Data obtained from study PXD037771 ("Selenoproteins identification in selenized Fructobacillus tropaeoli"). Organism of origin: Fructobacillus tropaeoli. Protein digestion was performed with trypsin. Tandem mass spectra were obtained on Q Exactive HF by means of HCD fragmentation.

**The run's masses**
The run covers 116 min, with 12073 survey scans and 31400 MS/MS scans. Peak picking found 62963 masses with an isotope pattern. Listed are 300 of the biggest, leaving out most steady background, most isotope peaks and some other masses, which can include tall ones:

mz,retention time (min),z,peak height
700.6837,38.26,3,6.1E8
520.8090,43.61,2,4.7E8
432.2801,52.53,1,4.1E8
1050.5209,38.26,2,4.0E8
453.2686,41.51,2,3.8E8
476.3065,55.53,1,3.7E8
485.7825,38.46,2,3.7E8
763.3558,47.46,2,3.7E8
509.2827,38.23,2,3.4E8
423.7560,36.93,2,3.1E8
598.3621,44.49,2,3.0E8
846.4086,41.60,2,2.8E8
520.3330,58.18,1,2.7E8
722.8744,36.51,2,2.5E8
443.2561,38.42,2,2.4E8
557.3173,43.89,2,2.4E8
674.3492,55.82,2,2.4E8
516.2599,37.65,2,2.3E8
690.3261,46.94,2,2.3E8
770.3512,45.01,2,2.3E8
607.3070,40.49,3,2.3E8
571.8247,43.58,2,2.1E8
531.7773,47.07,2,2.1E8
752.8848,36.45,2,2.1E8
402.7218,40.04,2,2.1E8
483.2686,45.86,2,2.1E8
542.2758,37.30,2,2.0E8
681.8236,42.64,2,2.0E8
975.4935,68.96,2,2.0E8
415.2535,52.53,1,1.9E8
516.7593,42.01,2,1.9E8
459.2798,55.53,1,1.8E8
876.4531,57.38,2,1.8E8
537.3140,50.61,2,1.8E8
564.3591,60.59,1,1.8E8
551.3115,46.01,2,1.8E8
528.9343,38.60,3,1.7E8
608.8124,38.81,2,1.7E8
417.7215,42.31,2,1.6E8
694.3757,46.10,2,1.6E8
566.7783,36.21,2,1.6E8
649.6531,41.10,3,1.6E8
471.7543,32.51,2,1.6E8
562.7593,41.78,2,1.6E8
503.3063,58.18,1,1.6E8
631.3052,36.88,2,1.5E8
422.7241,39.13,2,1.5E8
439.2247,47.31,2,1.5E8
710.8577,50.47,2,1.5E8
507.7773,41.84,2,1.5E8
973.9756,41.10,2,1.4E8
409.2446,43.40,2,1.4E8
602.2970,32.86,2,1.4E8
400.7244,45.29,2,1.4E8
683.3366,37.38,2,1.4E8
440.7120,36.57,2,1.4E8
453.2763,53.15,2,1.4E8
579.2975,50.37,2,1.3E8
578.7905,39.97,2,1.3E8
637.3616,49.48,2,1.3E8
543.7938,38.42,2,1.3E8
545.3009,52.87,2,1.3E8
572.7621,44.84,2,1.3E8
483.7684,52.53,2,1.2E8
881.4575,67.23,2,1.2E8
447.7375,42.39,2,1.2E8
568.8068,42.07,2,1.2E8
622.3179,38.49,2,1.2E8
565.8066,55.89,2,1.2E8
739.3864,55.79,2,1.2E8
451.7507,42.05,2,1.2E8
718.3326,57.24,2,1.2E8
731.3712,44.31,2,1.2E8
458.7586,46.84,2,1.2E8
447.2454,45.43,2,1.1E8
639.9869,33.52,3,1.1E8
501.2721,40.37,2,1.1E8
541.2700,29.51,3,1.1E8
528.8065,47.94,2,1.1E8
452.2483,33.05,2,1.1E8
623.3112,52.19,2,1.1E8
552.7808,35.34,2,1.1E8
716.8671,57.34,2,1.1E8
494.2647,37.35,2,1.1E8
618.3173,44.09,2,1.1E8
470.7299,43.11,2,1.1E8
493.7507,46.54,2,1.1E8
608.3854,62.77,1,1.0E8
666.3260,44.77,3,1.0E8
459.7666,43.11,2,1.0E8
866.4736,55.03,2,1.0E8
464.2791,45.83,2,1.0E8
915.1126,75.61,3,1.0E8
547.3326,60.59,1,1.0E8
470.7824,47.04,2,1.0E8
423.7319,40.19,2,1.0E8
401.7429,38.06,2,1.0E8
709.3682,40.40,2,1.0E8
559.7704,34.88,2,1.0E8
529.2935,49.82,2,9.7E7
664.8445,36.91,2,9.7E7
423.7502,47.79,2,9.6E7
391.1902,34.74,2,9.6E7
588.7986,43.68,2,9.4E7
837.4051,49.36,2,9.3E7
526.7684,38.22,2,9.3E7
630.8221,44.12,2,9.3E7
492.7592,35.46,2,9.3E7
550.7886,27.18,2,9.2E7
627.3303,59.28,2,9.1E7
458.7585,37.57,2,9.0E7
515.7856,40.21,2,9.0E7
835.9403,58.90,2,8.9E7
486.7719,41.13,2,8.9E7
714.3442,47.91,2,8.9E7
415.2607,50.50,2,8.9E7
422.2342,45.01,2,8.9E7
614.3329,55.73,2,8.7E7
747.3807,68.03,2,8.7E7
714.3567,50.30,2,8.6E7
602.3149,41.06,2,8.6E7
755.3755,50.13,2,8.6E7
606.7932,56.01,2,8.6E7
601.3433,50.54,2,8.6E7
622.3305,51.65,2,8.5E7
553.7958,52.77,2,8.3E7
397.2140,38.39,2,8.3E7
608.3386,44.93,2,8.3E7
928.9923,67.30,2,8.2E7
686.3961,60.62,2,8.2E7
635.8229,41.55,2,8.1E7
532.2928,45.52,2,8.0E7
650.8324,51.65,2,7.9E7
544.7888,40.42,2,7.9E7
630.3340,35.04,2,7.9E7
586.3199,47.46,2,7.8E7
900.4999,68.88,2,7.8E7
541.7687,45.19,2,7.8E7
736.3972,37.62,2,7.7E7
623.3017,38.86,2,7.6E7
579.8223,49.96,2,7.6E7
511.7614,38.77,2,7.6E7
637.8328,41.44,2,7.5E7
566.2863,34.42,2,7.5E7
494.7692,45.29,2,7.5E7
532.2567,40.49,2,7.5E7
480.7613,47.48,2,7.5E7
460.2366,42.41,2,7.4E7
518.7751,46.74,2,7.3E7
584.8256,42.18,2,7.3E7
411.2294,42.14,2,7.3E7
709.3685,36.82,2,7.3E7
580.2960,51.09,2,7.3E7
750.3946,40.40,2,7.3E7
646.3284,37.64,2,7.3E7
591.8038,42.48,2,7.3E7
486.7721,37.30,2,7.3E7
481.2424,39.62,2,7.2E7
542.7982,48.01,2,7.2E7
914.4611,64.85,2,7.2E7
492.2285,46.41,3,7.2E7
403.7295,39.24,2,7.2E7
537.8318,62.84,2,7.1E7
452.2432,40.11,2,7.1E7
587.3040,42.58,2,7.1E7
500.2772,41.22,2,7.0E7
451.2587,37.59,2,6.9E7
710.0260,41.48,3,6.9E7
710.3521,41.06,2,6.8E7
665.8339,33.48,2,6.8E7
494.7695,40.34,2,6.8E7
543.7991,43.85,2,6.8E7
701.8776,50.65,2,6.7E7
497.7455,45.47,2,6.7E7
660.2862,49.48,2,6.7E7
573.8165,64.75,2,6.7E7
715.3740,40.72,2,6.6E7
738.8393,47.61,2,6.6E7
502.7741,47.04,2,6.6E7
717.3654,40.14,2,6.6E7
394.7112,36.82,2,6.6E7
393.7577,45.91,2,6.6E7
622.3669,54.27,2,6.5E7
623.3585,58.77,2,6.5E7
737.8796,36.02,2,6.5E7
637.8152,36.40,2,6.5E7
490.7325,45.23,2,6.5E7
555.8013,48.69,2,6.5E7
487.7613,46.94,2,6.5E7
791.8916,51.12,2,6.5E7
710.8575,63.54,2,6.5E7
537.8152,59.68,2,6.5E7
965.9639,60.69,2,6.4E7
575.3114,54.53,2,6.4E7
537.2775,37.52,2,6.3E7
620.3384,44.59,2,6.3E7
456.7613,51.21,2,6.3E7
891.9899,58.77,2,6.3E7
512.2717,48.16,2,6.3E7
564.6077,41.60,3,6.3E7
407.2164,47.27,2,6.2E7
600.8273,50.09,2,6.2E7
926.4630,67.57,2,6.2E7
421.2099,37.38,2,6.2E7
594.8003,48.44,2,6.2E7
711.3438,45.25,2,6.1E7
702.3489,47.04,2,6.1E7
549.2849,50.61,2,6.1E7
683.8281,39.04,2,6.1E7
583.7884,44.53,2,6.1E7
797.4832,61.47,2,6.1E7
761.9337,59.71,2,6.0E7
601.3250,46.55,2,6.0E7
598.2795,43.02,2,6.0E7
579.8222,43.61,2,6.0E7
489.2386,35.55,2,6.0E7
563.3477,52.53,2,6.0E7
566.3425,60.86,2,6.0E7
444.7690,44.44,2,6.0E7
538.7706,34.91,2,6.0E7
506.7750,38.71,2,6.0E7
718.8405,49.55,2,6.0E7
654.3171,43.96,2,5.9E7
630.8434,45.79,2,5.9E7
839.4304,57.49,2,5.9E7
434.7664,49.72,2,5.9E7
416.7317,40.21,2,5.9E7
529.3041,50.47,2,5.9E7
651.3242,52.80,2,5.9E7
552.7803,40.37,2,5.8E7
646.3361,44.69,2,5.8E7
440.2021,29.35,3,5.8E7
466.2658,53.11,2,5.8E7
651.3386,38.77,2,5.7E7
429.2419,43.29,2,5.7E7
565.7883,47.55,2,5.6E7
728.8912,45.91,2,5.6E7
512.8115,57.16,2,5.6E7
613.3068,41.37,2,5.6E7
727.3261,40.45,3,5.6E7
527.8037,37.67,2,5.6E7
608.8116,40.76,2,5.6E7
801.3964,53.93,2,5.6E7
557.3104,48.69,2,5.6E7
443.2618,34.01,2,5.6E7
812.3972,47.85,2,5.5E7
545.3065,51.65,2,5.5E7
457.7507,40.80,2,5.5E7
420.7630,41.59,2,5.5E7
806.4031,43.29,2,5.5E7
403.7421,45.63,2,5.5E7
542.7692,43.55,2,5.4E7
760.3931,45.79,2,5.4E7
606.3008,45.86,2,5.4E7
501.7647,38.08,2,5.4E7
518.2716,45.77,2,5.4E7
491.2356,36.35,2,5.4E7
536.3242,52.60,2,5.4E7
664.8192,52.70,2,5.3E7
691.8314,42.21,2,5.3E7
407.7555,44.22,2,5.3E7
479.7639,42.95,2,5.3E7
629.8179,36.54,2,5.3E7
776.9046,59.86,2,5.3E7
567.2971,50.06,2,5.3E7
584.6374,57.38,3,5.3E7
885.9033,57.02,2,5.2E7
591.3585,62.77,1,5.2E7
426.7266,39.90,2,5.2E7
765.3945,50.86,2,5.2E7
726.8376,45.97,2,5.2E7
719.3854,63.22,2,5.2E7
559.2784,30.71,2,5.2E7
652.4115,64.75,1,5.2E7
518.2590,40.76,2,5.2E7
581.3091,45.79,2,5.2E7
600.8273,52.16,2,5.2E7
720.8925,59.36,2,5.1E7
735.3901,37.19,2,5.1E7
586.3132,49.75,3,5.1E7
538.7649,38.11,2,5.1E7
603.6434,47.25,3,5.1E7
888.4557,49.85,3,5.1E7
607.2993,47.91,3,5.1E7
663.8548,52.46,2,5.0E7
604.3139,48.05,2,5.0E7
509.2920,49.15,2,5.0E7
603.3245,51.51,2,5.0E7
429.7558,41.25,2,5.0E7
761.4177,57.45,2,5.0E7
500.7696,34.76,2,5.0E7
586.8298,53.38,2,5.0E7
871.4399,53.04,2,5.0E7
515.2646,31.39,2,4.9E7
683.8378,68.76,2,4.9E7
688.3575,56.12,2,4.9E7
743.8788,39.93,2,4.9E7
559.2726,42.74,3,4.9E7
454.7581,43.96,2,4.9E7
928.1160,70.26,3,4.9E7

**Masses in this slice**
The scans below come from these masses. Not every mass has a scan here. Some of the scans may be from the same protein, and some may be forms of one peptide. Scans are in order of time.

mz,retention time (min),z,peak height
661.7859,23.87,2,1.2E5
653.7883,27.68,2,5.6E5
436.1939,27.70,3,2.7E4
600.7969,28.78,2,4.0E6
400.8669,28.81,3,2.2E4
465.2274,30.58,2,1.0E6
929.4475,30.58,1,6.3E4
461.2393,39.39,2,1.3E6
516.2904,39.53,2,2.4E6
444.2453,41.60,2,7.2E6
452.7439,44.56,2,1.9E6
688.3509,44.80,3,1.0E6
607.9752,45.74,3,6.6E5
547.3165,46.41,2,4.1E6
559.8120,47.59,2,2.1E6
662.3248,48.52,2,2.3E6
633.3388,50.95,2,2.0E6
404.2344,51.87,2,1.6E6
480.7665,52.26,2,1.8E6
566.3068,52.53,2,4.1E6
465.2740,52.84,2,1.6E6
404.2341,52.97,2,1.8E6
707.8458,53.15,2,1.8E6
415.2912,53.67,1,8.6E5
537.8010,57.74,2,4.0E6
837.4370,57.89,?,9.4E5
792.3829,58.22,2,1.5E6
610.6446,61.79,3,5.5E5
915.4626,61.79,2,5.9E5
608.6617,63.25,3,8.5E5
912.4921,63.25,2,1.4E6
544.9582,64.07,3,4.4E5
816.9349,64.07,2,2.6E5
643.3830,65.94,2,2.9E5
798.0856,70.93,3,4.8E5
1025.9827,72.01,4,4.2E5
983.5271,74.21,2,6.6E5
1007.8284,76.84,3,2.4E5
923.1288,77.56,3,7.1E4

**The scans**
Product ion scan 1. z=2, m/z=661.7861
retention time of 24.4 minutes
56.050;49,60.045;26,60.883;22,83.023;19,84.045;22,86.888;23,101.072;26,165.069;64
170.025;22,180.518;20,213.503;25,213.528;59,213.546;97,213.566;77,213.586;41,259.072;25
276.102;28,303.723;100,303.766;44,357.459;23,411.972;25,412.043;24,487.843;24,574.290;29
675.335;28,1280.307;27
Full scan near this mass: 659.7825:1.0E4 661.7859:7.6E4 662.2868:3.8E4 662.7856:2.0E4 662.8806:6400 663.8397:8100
Best match: M(ox)QEDQTGDQVR (prob. 90%)
Fragment assignments:
84.05	imm E-H2O
101.07	imm Q
259.07	b2-NH3
276.10	b2
574.29	y5
675.34	y6

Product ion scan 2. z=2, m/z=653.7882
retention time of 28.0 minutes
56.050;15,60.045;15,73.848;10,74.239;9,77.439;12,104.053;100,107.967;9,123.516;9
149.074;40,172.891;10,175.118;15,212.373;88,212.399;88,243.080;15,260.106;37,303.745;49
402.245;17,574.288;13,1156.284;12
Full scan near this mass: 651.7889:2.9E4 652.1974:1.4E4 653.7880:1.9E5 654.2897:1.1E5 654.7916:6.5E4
Best match: MQEDQTGDQVR (prob. 90%)
Fragment assignments:
104.05	imm M
175.12	y1
243.08	b2-NH3
260.11	b2
402.25	y3
574.29	y5

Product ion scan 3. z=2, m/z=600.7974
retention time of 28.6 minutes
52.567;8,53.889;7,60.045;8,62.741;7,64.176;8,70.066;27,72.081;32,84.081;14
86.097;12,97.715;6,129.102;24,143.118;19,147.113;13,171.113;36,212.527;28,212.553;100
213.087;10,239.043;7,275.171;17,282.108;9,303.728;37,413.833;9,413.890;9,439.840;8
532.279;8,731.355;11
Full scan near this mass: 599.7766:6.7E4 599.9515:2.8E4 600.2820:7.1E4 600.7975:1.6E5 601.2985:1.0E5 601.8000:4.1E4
Best match: VASPDQAAADGAK (prob. 90%)
Fragment assignments:
60.05	imm S
70.07	imm P
72.08	imm V
84.08	imm K-NH3
129.10	y1-H2O
143.12	a2
147.11	y1
171.11	b2
275.17	y3

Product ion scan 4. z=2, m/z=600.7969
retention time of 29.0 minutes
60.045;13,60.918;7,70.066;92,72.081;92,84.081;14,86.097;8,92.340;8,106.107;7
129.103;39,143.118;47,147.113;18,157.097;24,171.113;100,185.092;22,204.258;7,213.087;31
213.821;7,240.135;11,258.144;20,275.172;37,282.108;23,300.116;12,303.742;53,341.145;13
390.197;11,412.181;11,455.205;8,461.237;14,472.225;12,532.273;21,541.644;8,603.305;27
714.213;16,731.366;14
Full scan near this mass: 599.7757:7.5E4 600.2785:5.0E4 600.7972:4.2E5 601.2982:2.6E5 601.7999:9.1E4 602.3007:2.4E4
Same precursor as scan 3 and at about the same time. The peaks in common include scan 3's b2, y1 and y3.
Best match: VASPDQAAADGAK (prob. 99%)
Fragment assignments:
60.05	imm S
70.07	imm P
72.08	imm V
84.08	imm K-NH3
129.10	y1-H2O
143.12	a2
147.11	y1
157.10	internal SP-CO
171.11	b2
185.09	internal SP
213.09	internal PD
240.14	b3-H2O
258.14	b3
275.17	y3
282.11	internal SPD-H2O
300.12	internal SPD
341.15	internal PDQ
390.20	y4
412.18	internal PDQA
461.24	y5
472.23	y10++
532.27	y6
603.31	y7
731.37	y8

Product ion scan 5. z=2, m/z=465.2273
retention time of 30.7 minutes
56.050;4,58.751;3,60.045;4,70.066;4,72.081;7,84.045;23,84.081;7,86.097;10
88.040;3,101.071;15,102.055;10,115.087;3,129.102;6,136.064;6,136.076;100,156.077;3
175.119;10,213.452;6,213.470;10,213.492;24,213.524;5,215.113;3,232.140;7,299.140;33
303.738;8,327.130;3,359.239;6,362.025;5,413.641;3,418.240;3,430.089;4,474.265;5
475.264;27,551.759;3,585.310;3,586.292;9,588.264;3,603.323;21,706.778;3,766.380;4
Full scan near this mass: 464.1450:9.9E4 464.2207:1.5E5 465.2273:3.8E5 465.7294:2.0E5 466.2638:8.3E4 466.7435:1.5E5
Best match: YYQGSVGR (prob. 99%)
Fragment assignments:
60.05	imm S
72.08	imm V
84.05	imm Q-NH3
101.07	imm Q
136.08	imm Y
175.12	y1
215.11	y2-NH3
232.14	y2
299.14	a2
327.13	b2
418.24	y4
475.26	y5
585.31	y6-H2O
586.29	y6-NH3
603.32	y6
766.38	y7

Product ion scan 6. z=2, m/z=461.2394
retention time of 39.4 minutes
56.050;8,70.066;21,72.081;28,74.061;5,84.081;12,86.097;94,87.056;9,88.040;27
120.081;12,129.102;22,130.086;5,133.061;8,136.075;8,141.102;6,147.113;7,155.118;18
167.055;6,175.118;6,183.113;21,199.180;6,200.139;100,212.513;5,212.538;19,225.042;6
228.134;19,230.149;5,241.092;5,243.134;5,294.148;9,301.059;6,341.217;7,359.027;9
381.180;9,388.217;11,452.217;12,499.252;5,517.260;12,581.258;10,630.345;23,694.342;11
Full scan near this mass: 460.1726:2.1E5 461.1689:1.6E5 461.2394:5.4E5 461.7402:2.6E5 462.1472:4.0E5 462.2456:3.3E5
Best match: NLLEASM(ox)K (prob. 99%)
Fragment assignments:
84.08	imm K-NH3
86.10	imm L/I
87.06	a1
129.10	y1-H2O
130.09	y1-NH3
147.11	y1
200.14	a2
228.13	b2
230.15	y2-CH4SO
243.13	internal LE
294.15	y2
341.22	b3
381.18	y3
388.22	y4-CH4SO
452.22	y4
517.26	y5-CH4SO
581.26	y5
630.35	y6-CH4SO
694.34	y6

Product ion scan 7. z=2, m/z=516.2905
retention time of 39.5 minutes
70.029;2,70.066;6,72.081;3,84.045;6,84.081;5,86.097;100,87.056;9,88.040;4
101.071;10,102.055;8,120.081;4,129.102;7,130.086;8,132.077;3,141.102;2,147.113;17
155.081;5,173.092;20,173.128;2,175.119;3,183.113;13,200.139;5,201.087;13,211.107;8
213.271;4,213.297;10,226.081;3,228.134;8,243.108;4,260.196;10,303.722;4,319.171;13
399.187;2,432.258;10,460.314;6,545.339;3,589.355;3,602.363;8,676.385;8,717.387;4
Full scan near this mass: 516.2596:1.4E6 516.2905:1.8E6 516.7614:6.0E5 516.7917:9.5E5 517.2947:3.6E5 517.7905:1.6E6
Best match: LNQSESIIK (prob. 99%)
Fragment assignments:
84.05	imm E-H2O
84.08	imm K-NH3
86.10	imm L/I
87.06	imm N
101.07	imm Q
102.06	imm E
129.10	y1-H2O
130.09	y1-NH3
147.11	y1
200.14	a2
211.11	b2-NH3
228.13	b2
243.11	internal NQ
260.20	y2
460.31	y4
589.36	y5
676.39	y6

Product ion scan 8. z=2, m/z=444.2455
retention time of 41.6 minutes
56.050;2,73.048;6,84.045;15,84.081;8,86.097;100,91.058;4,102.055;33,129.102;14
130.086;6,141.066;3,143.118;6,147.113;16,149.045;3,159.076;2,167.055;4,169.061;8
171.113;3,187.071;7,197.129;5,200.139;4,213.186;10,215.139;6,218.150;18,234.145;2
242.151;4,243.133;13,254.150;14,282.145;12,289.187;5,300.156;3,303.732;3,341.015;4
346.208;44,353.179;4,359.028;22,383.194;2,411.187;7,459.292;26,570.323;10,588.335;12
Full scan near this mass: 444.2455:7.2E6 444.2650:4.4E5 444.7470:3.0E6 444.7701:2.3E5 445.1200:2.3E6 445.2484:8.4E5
Best match: EGLEIGAAK (prob. 99%)
Fragment assignments:
84.05	imm E-H2O
84.08	imm K-NH3
86.10	imm L/I
102.06	a1
129.10	y1-H2O
130.09	y1-NH3
143.12	internal GL-CO
147.11	y1
159.08	a2
169.06	b2-H2O
171.11	internal GL
187.07	b2
200.14	y2-H2O
215.14	internal LE-CO
218.15	y2
242.15	internal IGA
243.13	internal LE
282.15	b3-H2O
289.19	y3
300.16	b3
346.21	y4
411.19	b4-H2O
459.29	y5
570.32	y6-H2O
588.34	y6

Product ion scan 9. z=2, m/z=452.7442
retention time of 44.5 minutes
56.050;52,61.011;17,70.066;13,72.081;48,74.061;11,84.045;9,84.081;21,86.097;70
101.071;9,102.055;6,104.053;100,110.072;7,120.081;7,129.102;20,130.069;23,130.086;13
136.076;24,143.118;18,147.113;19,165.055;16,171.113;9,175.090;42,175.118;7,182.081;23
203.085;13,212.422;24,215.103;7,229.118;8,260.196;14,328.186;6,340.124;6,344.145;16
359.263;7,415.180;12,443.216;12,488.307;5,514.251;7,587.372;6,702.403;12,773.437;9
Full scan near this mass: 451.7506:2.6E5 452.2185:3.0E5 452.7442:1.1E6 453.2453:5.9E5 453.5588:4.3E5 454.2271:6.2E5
Best match: MADVEVIK (prob. 99%)
Fragment assignments:
72.08	imm V
84.05	imm E-H2O
84.08	imm K-NH3
86.10	imm L/I
102.06	imm E
104.05	imm M
129.10	y1-H2O
130.09	y1-NH3
147.11	y1
175.09	a2
203.09	b2
215.10	internal DV
229.12	internal VE
260.20	y2
328.19	internal VEV
344.15	internal DVE
359.26	y3
415.18	internal ADVE
443.22	internal DVEV
488.31	y4
587.37	y5
702.40	y6
773.44	y7

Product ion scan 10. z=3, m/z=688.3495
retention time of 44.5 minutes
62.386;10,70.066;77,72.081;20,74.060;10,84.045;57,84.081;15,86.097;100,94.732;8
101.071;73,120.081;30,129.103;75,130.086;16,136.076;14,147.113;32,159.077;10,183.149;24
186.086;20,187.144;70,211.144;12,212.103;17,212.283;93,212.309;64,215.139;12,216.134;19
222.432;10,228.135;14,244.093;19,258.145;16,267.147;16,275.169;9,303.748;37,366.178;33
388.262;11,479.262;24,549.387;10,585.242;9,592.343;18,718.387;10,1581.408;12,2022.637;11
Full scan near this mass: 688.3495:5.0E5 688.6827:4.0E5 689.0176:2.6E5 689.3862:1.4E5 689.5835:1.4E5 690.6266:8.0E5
Best match: IDHLIQQDQPNNMQIQK (prob. 90%)
Fragment assignments:
70.07	imm P
74.06	y1++
84.05	imm Q-NH3
84.08	imm K-NH3
86.10	imm L/I
101.07	imm Q
129.10	y1-H2O
130.09	y1-NH3
147.11	y1
258.15	y2-NH3
275.17	y2
366.18	b3
388.26	y3
479.26	b4
585.24	internal PNNMQ
592.34	b5

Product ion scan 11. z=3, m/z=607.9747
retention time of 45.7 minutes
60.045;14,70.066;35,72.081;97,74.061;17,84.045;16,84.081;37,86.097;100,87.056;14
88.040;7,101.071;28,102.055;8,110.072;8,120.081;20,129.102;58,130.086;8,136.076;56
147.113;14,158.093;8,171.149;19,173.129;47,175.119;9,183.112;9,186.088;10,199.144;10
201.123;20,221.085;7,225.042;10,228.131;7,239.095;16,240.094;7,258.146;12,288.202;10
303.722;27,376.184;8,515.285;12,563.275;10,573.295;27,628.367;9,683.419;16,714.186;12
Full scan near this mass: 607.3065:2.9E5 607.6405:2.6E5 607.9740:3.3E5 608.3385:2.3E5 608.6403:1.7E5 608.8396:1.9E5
Best match: unidentified

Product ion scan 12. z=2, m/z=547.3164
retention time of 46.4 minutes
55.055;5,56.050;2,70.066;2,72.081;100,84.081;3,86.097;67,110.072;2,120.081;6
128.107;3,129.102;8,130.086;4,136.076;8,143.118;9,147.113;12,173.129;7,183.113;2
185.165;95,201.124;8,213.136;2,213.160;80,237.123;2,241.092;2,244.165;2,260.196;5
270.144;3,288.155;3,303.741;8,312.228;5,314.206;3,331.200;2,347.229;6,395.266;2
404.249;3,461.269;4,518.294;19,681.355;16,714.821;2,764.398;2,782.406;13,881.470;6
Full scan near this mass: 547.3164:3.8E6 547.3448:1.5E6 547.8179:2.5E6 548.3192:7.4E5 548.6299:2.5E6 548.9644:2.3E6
Best match: VLVTYGGGSIK (prob. 99%)
Fragment assignments:
72.08	imm V
84.08	imm K-NH3
86.10	imm L/I
129.10	y1-H2O
130.09	y1-NH3
136.08	imm Y
147.11	y1
173.13	internal VT-CO
183.11	internal VT-H2O
185.17	a2
201.12	internal VT
213.16	b2
260.20	y2
312.23	b3
314.21	internal LVT
347.23	y3
395.27	b4-H2O
404.25	y4
461.27	y5
518.29	y6
681.36	y7
764.40	y8-H2O
782.41	y8
881.47	y9

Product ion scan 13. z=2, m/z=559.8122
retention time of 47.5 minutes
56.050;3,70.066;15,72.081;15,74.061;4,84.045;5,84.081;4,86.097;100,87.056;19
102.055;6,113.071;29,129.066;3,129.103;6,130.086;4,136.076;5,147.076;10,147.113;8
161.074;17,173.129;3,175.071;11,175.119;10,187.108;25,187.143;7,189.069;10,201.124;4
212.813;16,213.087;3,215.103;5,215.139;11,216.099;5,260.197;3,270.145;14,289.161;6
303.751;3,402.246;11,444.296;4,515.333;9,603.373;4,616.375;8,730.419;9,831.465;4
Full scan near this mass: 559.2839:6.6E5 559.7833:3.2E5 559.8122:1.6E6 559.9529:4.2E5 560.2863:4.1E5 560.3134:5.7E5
Best match: SSLTNTLINR (prob. 99%)
Fragment assignments:
74.06	imm T
86.10	imm L/I
87.06	imm N
147.08	a2
173.13	internal SL-CO
175.07	b2
175.12	y1
187.14	internal LT-CO
201.12	internal SL
215.14	internal LT
216.10	internal TN
270.15	b3-H2O
289.16	y2
402.25	y3
515.33	y4
616.38	y5
730.42	y6
831.47	y7

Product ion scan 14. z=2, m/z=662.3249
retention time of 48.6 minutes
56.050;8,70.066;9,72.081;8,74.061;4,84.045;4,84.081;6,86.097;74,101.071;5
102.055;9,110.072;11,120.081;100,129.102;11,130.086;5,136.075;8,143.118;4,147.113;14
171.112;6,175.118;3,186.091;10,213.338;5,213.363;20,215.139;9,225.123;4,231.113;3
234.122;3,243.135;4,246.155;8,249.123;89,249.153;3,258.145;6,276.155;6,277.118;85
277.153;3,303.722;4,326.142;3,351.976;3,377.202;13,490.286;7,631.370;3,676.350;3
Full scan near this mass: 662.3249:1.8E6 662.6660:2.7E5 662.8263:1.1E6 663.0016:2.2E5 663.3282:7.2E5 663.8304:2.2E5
Best match: FELGSNGELTEK (prob. 99%)
Fragment assignments:
74.06	imm T
84.05	imm E-H2O
84.08	imm K-NH3
86.10	imm L/I
102.06	imm E
120.08	imm F
129.10	y1-H2O
130.09	y1-NH3
143.12	internal LG-CO
147.11	y1
171.11	internal LG
215.14	internal LT
225.12	internal EL-H2O
243.14	internal EL
249.12	a2
258.15	y2-H2O
276.16	y2
277.12	b2
377.20	y3
490.29	y4
676.35	y6

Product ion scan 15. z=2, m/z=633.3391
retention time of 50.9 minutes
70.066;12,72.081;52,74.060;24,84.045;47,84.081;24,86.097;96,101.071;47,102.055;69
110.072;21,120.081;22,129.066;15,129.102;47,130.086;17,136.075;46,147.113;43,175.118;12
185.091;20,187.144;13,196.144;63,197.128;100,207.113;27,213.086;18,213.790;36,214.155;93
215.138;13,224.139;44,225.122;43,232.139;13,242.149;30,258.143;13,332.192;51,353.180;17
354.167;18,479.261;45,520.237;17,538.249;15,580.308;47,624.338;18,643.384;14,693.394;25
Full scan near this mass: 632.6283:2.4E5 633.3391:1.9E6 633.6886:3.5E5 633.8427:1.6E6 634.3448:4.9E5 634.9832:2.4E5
Best match: QLETTLTFGQK (prob. 99%)
Fragment assignments:
74.06	imm T
84.05	imm E-H2O
84.08	imm K-NH3
86.10	imm L/I
101.07	a1
102.06	imm E
120.08	imm F
129.10	y1-H2O
130.09	y1-NH3
147.11	y1
187.14	internal TL-CO
197.13	internal TL-H2O
214.16	a2
215.14	internal TL
224.14	b2-H2O
225.12	b2-NH3
242.15	b2
258.14	y2-NH3
332.19	y3
353.18	b3-H2O
354.17	b3-NH3
479.26	y4
580.31	y5
624.34	precursor-H2O++
693.39	y6

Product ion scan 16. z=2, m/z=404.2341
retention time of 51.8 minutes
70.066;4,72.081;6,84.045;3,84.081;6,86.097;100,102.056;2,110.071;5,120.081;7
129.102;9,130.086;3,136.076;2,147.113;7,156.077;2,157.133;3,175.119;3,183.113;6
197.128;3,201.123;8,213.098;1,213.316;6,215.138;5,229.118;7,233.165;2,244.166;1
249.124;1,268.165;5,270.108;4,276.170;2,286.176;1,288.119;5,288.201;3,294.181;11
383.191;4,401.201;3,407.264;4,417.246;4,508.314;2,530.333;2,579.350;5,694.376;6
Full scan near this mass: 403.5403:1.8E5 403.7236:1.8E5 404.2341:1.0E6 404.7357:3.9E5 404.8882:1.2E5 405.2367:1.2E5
Best match: LDATLFK (prob. 99%)
Fragment assignments:
84.08	imm K-NH3
86.10	imm L/I
120.08	imm F
129.10	y1-H2O
130.09	y1-NH3
147.11	y1
197.13	internal TL-H2O
201.12	a2
215.14	internal TL
229.12	b2
268.17	internal ATL-H2O
270.11	internal DAT-H2O
276.17	y2-H2O
286.18	internal ATL
288.12	internal DAT
294.18	y2
383.19	b4-H2O
401.20	b4
407.26	y3
508.31	y4
579.35	y5
694.38	y6

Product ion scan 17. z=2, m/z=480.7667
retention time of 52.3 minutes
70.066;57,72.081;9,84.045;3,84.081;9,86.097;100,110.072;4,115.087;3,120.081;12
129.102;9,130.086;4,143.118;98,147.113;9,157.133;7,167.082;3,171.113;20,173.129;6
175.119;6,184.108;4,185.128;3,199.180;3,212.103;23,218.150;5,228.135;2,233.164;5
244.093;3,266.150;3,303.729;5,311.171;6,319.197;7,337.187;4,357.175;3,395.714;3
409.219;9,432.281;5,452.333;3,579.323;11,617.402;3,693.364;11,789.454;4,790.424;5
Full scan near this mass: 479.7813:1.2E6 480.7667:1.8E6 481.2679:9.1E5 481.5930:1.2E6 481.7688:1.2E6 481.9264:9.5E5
Best match: GLPNVASFR (prob. 99%)
Fragment assignments:
70.07	imm P
72.08	imm V
86.10	imm L/I
120.08	imm F
143.12	a2
171.11	b2
175.12	y1
184.11	internal PN-CO
212.10	internal PN
311.17	internal PNV
395.71	y7++
409.22	y3
579.32	y5
693.36	y6
790.42	y7

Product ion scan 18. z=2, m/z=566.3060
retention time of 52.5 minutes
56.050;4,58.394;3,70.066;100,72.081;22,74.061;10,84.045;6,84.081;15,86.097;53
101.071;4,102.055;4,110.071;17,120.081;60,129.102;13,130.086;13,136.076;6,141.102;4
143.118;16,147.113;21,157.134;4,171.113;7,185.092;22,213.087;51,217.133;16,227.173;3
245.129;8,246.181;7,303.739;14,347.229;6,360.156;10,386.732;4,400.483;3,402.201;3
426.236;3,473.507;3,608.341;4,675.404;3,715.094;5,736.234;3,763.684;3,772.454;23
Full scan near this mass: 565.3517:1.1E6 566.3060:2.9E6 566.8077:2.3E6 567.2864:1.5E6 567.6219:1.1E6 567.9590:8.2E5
Best match: FPDPSQLTVK (prob. 99%)
Fragment assignments:
70.07	imm P
72.08	imm V
74.06	imm T
84.05	imm Q-NH3
84.08	imm K-NH3
86.10	imm L/I
101.07	imm Q
120.08	imm F
129.10	y1-H2O
130.09	y1-NH3
147.11	y1
185.09	internal PS
213.09	internal PD
217.13	a2
245.13	b2
246.18	y2
347.23	y3
360.16	b3
386.73	y7++
426.24	internal PSQL
675.40	y6
772.45	y7

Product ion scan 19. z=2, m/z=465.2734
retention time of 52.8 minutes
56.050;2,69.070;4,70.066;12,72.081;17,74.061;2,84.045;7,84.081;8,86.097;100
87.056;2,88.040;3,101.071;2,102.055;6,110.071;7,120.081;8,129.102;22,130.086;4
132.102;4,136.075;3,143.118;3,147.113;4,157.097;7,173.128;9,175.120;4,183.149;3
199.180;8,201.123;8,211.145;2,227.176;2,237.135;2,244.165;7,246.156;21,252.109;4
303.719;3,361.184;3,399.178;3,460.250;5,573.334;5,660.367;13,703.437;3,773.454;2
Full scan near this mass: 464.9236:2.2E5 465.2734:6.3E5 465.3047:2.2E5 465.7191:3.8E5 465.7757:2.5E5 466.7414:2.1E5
Best match: GVISLVDAR (prob. 99%)
Fragment assignments:
72.08	imm V
86.10	imm L/I
88.04	imm D
129.10	a2
157.10	b2
173.13	internal IS-CO
175.12	y1
201.12	internal IS
246.16	y2
361.18	y3
460.25	y4
573.33	y5
660.37	y6
773.45	y7

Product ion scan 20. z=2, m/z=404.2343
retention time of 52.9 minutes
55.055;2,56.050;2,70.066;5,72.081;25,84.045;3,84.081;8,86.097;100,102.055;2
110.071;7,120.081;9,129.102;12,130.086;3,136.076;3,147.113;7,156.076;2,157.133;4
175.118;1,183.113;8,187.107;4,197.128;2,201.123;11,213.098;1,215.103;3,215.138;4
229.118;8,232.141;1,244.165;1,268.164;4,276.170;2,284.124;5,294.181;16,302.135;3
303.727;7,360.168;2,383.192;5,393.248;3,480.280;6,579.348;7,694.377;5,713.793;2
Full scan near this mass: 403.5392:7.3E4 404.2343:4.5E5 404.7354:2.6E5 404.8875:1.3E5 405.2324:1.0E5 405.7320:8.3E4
Same precursor as scan 16. The peaks in common include that scan's b2, y1, y2, y5 and y6.
Best match: LDATLFK (prob. 99%)
Fragment assignments:
84.08	imm K-NH3
86.10	imm L/I
120.08	imm F
129.10	y1-H2O
130.09	y1-NH3
147.11	y1
197.13	internal TL-H2O
201.12	a2
215.14	internal TL
229.12	b2
276.17	y2-H2O
294.18	y2
383.19	b4-H2O
579.35	y5
694.38	y6

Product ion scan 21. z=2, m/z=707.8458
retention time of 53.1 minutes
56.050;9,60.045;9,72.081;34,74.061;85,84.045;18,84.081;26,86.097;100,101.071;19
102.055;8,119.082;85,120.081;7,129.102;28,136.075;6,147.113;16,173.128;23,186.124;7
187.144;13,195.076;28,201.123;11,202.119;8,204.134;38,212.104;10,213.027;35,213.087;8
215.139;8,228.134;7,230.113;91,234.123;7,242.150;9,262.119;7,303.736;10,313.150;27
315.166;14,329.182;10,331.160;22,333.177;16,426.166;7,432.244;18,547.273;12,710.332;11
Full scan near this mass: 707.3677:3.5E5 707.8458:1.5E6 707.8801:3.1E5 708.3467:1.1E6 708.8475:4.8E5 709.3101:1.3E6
Best match: TQTLNFYDVEGK (prob. 99%)
Fragment assignments:
72.08	imm V
74.06	a1
84.05	imm E-H2O
84.08	imm K-NH3
86.10	imm L/I
101.07	imm Q
102.06	imm E
120.08	imm F
129.10	y1-H2O
136.08	imm Y
147.11	y1
186.12	y2-H2O
187.14	internal TL-CO
202.12	a2
204.13	y2
212.10	b2-H2O
213.09	b2-NH3
215.14	internal TL
228.13	internal LN
230.11	b2
234.12	internal NF-CO
262.12	internal NF
313.15	b3-H2O
315.17	y3-H2O
329.18	internal TLN
331.16	b3
333.18	y3
426.17	internal FYD
432.24	y4
547.27	y5
710.33	y6

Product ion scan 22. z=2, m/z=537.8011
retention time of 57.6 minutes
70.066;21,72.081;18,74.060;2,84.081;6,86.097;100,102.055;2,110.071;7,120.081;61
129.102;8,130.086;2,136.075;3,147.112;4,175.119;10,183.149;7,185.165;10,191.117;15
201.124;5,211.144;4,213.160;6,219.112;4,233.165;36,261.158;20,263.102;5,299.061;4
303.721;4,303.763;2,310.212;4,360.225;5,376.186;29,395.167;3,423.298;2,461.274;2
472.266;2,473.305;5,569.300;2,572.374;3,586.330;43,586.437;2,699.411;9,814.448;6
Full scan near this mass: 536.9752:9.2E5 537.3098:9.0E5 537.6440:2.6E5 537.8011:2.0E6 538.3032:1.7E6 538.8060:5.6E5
Best match: LFDIPNTVR (prob. 98%)
Fragment assignments:
70.07	imm P
72.08	imm V
74.06	imm T
86.10	imm L/I
120.08	imm F
175.12	y1
183.15	internal IP-CO
201.12	internal TV
211.14	internal IP
233.17	a2
261.16	b2
263.10	internal FD
376.19	b3
569.30	y5-NH3
586.33	b5
699.41	y6
814.45	y7

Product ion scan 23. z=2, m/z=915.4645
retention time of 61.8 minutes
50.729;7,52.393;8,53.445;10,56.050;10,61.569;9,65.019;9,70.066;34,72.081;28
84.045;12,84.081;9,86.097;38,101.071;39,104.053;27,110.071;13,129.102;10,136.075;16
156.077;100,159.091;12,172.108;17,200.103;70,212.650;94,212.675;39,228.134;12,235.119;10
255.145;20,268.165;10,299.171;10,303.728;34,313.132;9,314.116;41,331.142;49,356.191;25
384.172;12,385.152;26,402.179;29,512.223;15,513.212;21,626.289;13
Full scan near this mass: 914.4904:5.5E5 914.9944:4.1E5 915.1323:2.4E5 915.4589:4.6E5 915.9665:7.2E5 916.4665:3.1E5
Best match: QAMAQIGQLGVDYVTVH (prob. 90%)
Fragment assignments:
72.08	imm V
84.05	imm Q-NH3
86.10	imm L/I
101.07	a1
104.05	imm M
110.07	imm H
136.08	imm Y
156.08	y1
172.11	a2
200.10	b2
255.15	y2
299.17	internal QIG
313.13	b3-H2O
314.12	b3-NH3
331.14	b3
356.19	y3
384.17	b4-H2O
385.15	b4-NH3
402.18	b4
512.22	b5-H2O
513.21	b5-NH3
626.29	b6-NH3

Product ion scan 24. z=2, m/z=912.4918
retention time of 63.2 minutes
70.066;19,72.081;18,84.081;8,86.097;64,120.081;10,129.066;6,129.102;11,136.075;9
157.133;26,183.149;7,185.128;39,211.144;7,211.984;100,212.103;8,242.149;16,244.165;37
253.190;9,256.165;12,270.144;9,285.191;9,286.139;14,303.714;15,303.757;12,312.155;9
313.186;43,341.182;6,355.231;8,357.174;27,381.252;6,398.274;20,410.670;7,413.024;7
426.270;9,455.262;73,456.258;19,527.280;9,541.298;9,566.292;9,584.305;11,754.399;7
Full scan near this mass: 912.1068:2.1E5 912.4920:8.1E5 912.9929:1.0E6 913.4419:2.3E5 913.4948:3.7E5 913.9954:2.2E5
Best match: ALAGLDVTELSGIEPNPK (prob. 99%)
Fragment assignments:
70.07	imm P
72.08	imm V
84.08	imm K-NH3
86.10	imm L/I
129.07	internal AG
129.10	y1-H2O
157.13	a2
185.13	b2
212.10	internal PN
242.15	internal LAG
244.17	y2
256.17	b3
285.19	a4
286.14	internal GLD
313.19	b4
341.18	y3-NH3
355.23	internal LAGL
357.17	internal AGLD
398.27	a5
426.27	b5
455.26	y4
541.30	b6
566.29	y5-H2O
584.31	y5
754.40	y7

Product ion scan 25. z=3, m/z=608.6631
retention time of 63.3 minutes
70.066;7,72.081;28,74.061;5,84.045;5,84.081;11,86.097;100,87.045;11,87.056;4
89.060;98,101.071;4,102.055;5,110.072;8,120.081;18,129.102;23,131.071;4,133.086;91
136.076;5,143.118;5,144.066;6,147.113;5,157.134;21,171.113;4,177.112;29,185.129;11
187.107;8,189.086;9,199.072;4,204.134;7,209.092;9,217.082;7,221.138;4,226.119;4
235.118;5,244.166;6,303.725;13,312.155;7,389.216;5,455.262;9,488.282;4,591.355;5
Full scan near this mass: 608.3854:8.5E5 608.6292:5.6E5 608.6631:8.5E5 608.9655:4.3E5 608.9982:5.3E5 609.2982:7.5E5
The same neutral mass as scan 24, at another charge and at about the same time. The peaks in common include that scan's b2, y2 and y4.
Best match: ALAGLDVTELSGIEPNPK (prob. 60%); else something unlisted (prob. 40%)
Fragment assignments:
70.07	imm P
72.08	imm V
74.06	y1++
84.05	imm E-H2O
84.08	imm K-NH3
86.10	imm L/I
87.06	imm N
102.06	imm E
129.10	y1-H2O
147.11	y1
157.13	a2
185.13	b2
244.17	y2
455.26	y4

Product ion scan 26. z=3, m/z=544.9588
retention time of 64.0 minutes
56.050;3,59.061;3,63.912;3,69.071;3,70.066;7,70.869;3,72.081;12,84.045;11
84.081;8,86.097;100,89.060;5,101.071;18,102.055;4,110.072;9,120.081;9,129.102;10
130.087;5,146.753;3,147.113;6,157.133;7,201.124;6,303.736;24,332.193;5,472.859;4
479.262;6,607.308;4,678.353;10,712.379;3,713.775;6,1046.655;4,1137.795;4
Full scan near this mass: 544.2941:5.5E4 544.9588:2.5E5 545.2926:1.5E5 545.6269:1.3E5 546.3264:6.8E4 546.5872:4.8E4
Best match: LDTELQAAIAQFGQK (prob. 90%)
Fragment assignments:
84.05	imm E-H2O
84.08	imm K-NH3
86.10	imm L/I
101.07	imm Q
102.06	imm E
120.08	imm F
129.10	y1-H2O
130.09	y1-NH3
147.11	y1
201.12	a2
332.19	y3
479.26	y4
678.35	y6

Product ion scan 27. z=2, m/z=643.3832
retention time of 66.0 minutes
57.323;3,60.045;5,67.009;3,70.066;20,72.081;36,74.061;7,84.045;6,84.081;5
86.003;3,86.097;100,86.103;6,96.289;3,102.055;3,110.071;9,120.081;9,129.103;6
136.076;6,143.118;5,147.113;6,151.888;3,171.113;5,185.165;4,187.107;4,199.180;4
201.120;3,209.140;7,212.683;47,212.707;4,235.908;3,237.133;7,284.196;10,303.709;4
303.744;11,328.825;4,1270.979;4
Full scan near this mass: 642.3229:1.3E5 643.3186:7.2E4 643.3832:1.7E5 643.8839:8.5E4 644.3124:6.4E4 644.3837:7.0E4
Best match: no reliable match

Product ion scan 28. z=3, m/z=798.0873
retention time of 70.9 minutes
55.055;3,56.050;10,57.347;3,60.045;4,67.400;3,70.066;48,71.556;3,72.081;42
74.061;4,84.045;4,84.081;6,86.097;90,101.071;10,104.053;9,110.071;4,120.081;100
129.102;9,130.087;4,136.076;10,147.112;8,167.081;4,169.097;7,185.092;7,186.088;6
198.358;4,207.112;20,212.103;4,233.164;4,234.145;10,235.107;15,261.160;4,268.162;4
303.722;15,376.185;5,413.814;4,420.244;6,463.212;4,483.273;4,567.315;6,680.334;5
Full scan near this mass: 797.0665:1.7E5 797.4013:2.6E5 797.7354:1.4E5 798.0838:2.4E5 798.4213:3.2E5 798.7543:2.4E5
Best match: LGTGGPNTPAVSFLDPSLTFSVSK (prob. 60%); else something unlisted (prob. 40%)
Fragment assignments:
60.05	imm S
70.07	imm P
72.08	imm V
74.06	y1++
84.08	imm K-NH3
86.10	imm L/I
120.08	imm F
129.10	y1-H2O
130.09	y1-NH3
147.11	y1
167.08	internal PS-H2O
169.10	internal PA
185.09	internal PS
207.11	internal SF-CO
212.10	internal PN
233.16	internal FL-CO
234.15	y2
235.11	internal SF
261.16	internal FL
376.19	internal FLD
420.24	y4
483.27	y9++
567.32	y5
680.33	b8-H2O

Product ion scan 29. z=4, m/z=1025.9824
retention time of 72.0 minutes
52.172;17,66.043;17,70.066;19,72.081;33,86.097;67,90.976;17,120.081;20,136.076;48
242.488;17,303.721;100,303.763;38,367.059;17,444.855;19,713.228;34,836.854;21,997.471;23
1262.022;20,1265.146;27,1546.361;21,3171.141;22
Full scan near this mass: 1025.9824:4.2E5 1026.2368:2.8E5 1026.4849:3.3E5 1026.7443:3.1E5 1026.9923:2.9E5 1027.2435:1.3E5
Best match: no peptide assigned

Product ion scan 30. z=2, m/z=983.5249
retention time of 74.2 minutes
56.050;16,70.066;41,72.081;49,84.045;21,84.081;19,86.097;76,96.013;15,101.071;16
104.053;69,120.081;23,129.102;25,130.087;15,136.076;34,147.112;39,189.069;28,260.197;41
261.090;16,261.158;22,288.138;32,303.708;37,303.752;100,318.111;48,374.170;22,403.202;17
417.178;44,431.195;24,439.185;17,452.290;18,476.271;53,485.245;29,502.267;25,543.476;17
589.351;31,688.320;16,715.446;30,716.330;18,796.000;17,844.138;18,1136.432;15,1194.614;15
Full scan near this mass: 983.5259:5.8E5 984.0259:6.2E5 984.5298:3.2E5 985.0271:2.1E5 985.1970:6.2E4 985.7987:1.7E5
Best match: VGMELFYQAGPAIITDLK (prob. 90%)
Fragment assignments:
70.07	imm P
72.08	imm V
84.05	imm E-H2O
84.08	imm K-NH3
86.10	imm L/I
101.07	imm Q
104.05	imm M
120.08	imm F
129.10	a2
130.09	y1-NH3
136.08	imm Y
147.11	y1
189.07	internal GM
260.20	y2
261.09	internal ME
261.16	internal LF
288.14	b3
318.11	internal GME
417.18	b4
431.20	internal GMEL
476.27	y4
589.35	y5

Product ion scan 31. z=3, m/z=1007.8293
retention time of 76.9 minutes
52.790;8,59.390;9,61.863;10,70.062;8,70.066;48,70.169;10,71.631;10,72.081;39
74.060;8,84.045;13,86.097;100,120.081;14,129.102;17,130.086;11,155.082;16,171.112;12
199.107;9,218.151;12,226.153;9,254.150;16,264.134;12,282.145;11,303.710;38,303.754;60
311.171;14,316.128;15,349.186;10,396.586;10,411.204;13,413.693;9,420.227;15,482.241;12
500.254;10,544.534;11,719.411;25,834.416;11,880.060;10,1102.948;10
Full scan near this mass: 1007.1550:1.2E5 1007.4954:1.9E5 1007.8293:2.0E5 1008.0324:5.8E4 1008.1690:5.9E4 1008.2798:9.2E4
Best match: EWLASLDVPTTLPGVGIETDQDFDAMAK isolated at M+2 (prob. 60%); else something unlisted (prob. 40%)
Fragment assignments:
70.07	imm P
72.08	imm V
74.06	y1++
84.05	imm E-H2O
86.10	imm L/I
120.08	imm F
129.10	y1-H2O
130.09	y1-NH3
155.08	internal PG
171.11	internal GI
199.11	internal PT
218.15	y2
254.15	internal PGV
311.17	internal PGVG
316.13	b2
349.19	y3
411.20	b3-H2O
420.23	y4
482.24	b4-H2O
500.25	b4

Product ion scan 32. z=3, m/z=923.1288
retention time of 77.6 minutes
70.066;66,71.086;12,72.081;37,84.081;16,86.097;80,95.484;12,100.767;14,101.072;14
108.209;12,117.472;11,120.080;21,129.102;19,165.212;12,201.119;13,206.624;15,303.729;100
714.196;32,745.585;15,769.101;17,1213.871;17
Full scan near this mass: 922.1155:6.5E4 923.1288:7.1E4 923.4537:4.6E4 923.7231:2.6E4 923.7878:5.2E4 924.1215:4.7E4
Best match: unknown

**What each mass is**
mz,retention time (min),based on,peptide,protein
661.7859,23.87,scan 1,M(ox)QEDQTGDQVR,pyrF
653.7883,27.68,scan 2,MQEDQTGDQVR,pyrF
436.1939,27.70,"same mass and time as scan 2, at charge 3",MQEDQTGDQVR,pyrF
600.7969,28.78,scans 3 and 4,VASPDQAAADGAK,pyrF
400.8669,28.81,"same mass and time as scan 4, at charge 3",VASPDQAAADGAK,pyrF
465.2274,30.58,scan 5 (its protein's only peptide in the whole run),YYQGSVGR,Permease component (ZnuB) (A0ABN9YMJ9) (rests on one peptide)
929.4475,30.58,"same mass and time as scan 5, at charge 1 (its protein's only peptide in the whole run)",YYQGSVGR,Permease component (ZnuB) (A0ABN9YMJ9) (rests on one peptide)
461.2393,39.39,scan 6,NLLEASM(ox)K,NADH-dependent butanol dehydrogenase (A0A3F3H041)
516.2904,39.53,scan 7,LNQSESIIK,engB
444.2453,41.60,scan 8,EGLEIGAAK,pyrF
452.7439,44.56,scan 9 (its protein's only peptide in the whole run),MADVEVIK,DUF2187 domain-containing protein (A0A3F3HE99) (rests on one peptide)
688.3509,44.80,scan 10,IDHLIQQDQPNNMQIQK,Uncharacterized membrane protein (A0ABM9ML53)
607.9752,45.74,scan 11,unassigned,-
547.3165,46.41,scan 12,VLVTYGGGSIK,NADH-dependent butanol dehydrogenase (A0A3F3H041)
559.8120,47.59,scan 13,SSLTNTLINR,engB
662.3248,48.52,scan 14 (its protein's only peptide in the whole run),FELGSNGELTEK,5'-methylthioadenosine/S-adenosylhomocysteine nucleosidase (A0ABM9MRW2) (rests on one peptide)
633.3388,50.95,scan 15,QLETTLTFGQK,Uncharacterized membrane protein (A0ABM9ML53)
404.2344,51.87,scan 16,LDATLFK,[Citrate [pro-3S]-lyase] ligase (A0ABN9YJR2)
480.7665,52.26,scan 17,GLPNVASFR,a variant or close relative of [Citrate [pro-3S]-lyase] ligase (A0ABN9YJR2)
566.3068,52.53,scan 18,FPDPSQLTVK,pyrF
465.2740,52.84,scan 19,GVISLVDAR,engB
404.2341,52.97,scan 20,LDATLFK,[Citrate [pro-3S]-lyase] ligase (A0ABN9YJR2)
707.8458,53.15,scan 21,TQTLNFYDVEGK,engB
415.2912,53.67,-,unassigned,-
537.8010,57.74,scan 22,LFDIPNTVR,pyrF
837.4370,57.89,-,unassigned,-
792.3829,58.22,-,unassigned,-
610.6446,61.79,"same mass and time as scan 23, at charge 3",QAMAQIGQLGVDYVTVH,pyrF
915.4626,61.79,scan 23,QAMAQIGQLGVDYVTVH,pyrF
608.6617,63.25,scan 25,ALAGLDVTELSGIEPNPK (uncertain),"NADH-dependent butanol dehydrogenase (A0A3F3H041), if the peptide is right"
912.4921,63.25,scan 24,ALAGLDVTELSGIEPNPK,NADH-dependent butanol dehydrogenase (A0A3F3H041)
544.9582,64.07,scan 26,LDTELQAAIAQFGQK,NADH-dependent butanol dehydrogenase (A0A3F3H041)
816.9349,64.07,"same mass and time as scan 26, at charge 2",LDTELQAAIAQFGQK,NADH-dependent butanol dehydrogenase (A0A3F3H041)
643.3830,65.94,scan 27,unassigned,-
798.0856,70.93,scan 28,LGTGGPNTPAVSFLDPSLTFSVSK (uncertain),"a variant or close relative of NADH-dependent butanol dehydrogenase (A0A3F3H041), if the peptide is right"
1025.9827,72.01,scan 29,unassigned,-
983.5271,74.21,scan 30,VGMELFYQAGPAIITDLK,pyrF
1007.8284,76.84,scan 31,EWLASLDVPTTLPGVGIETDQDFDAMAK isolated at M+2 (uncertain),"NADH-dependent butanol dehydrogenase (A0A3F3H041), if the peptide is right"
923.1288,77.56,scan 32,unassigned,-

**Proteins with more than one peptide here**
- Scans 1, 2, 3, 4, 8, 18, 22, 23 and 30: 7 peptides of Orotidine 5'-phosphate decarboxylase (pyrF, A0A3F3GZI9). These scans cover residues 24-51, 63-88, 101-109 and 187-210 of its 237 residues.
- Scans 6, 12, 24 and 26: 4 peptides of NADH-dependent butanol dehydrogenase (FTRO_0010800, A0A3F3H041). These scans cover residues 19-44, 55-72 and 383-390 of its 390 residues. Scans 25, 28 and 31 may belong here too.
- Scans 7, 13, 19 and 21: 4 peptides of Probable GTP-binding protein EngB (engB, A0ABN9YQ05). These scans cover residues 37-46, 59-70, 108-116 and 152-160 of its 194 residues.
- Scans 10 and 15: 2 peptides of Uncharacterized membrane protein (R53137_KAKDMLNK_00015, A0ABM9ML53). These scans cover residues 102-112 and 209-225 of its 250 residues.
- Scans 16, 17 and 20: 2 peptides of [Citrate [pro-3S]-lyase] ligase (R53137_KAKDMLNK_00192, A0ABN9YJR2) or of its close relatives.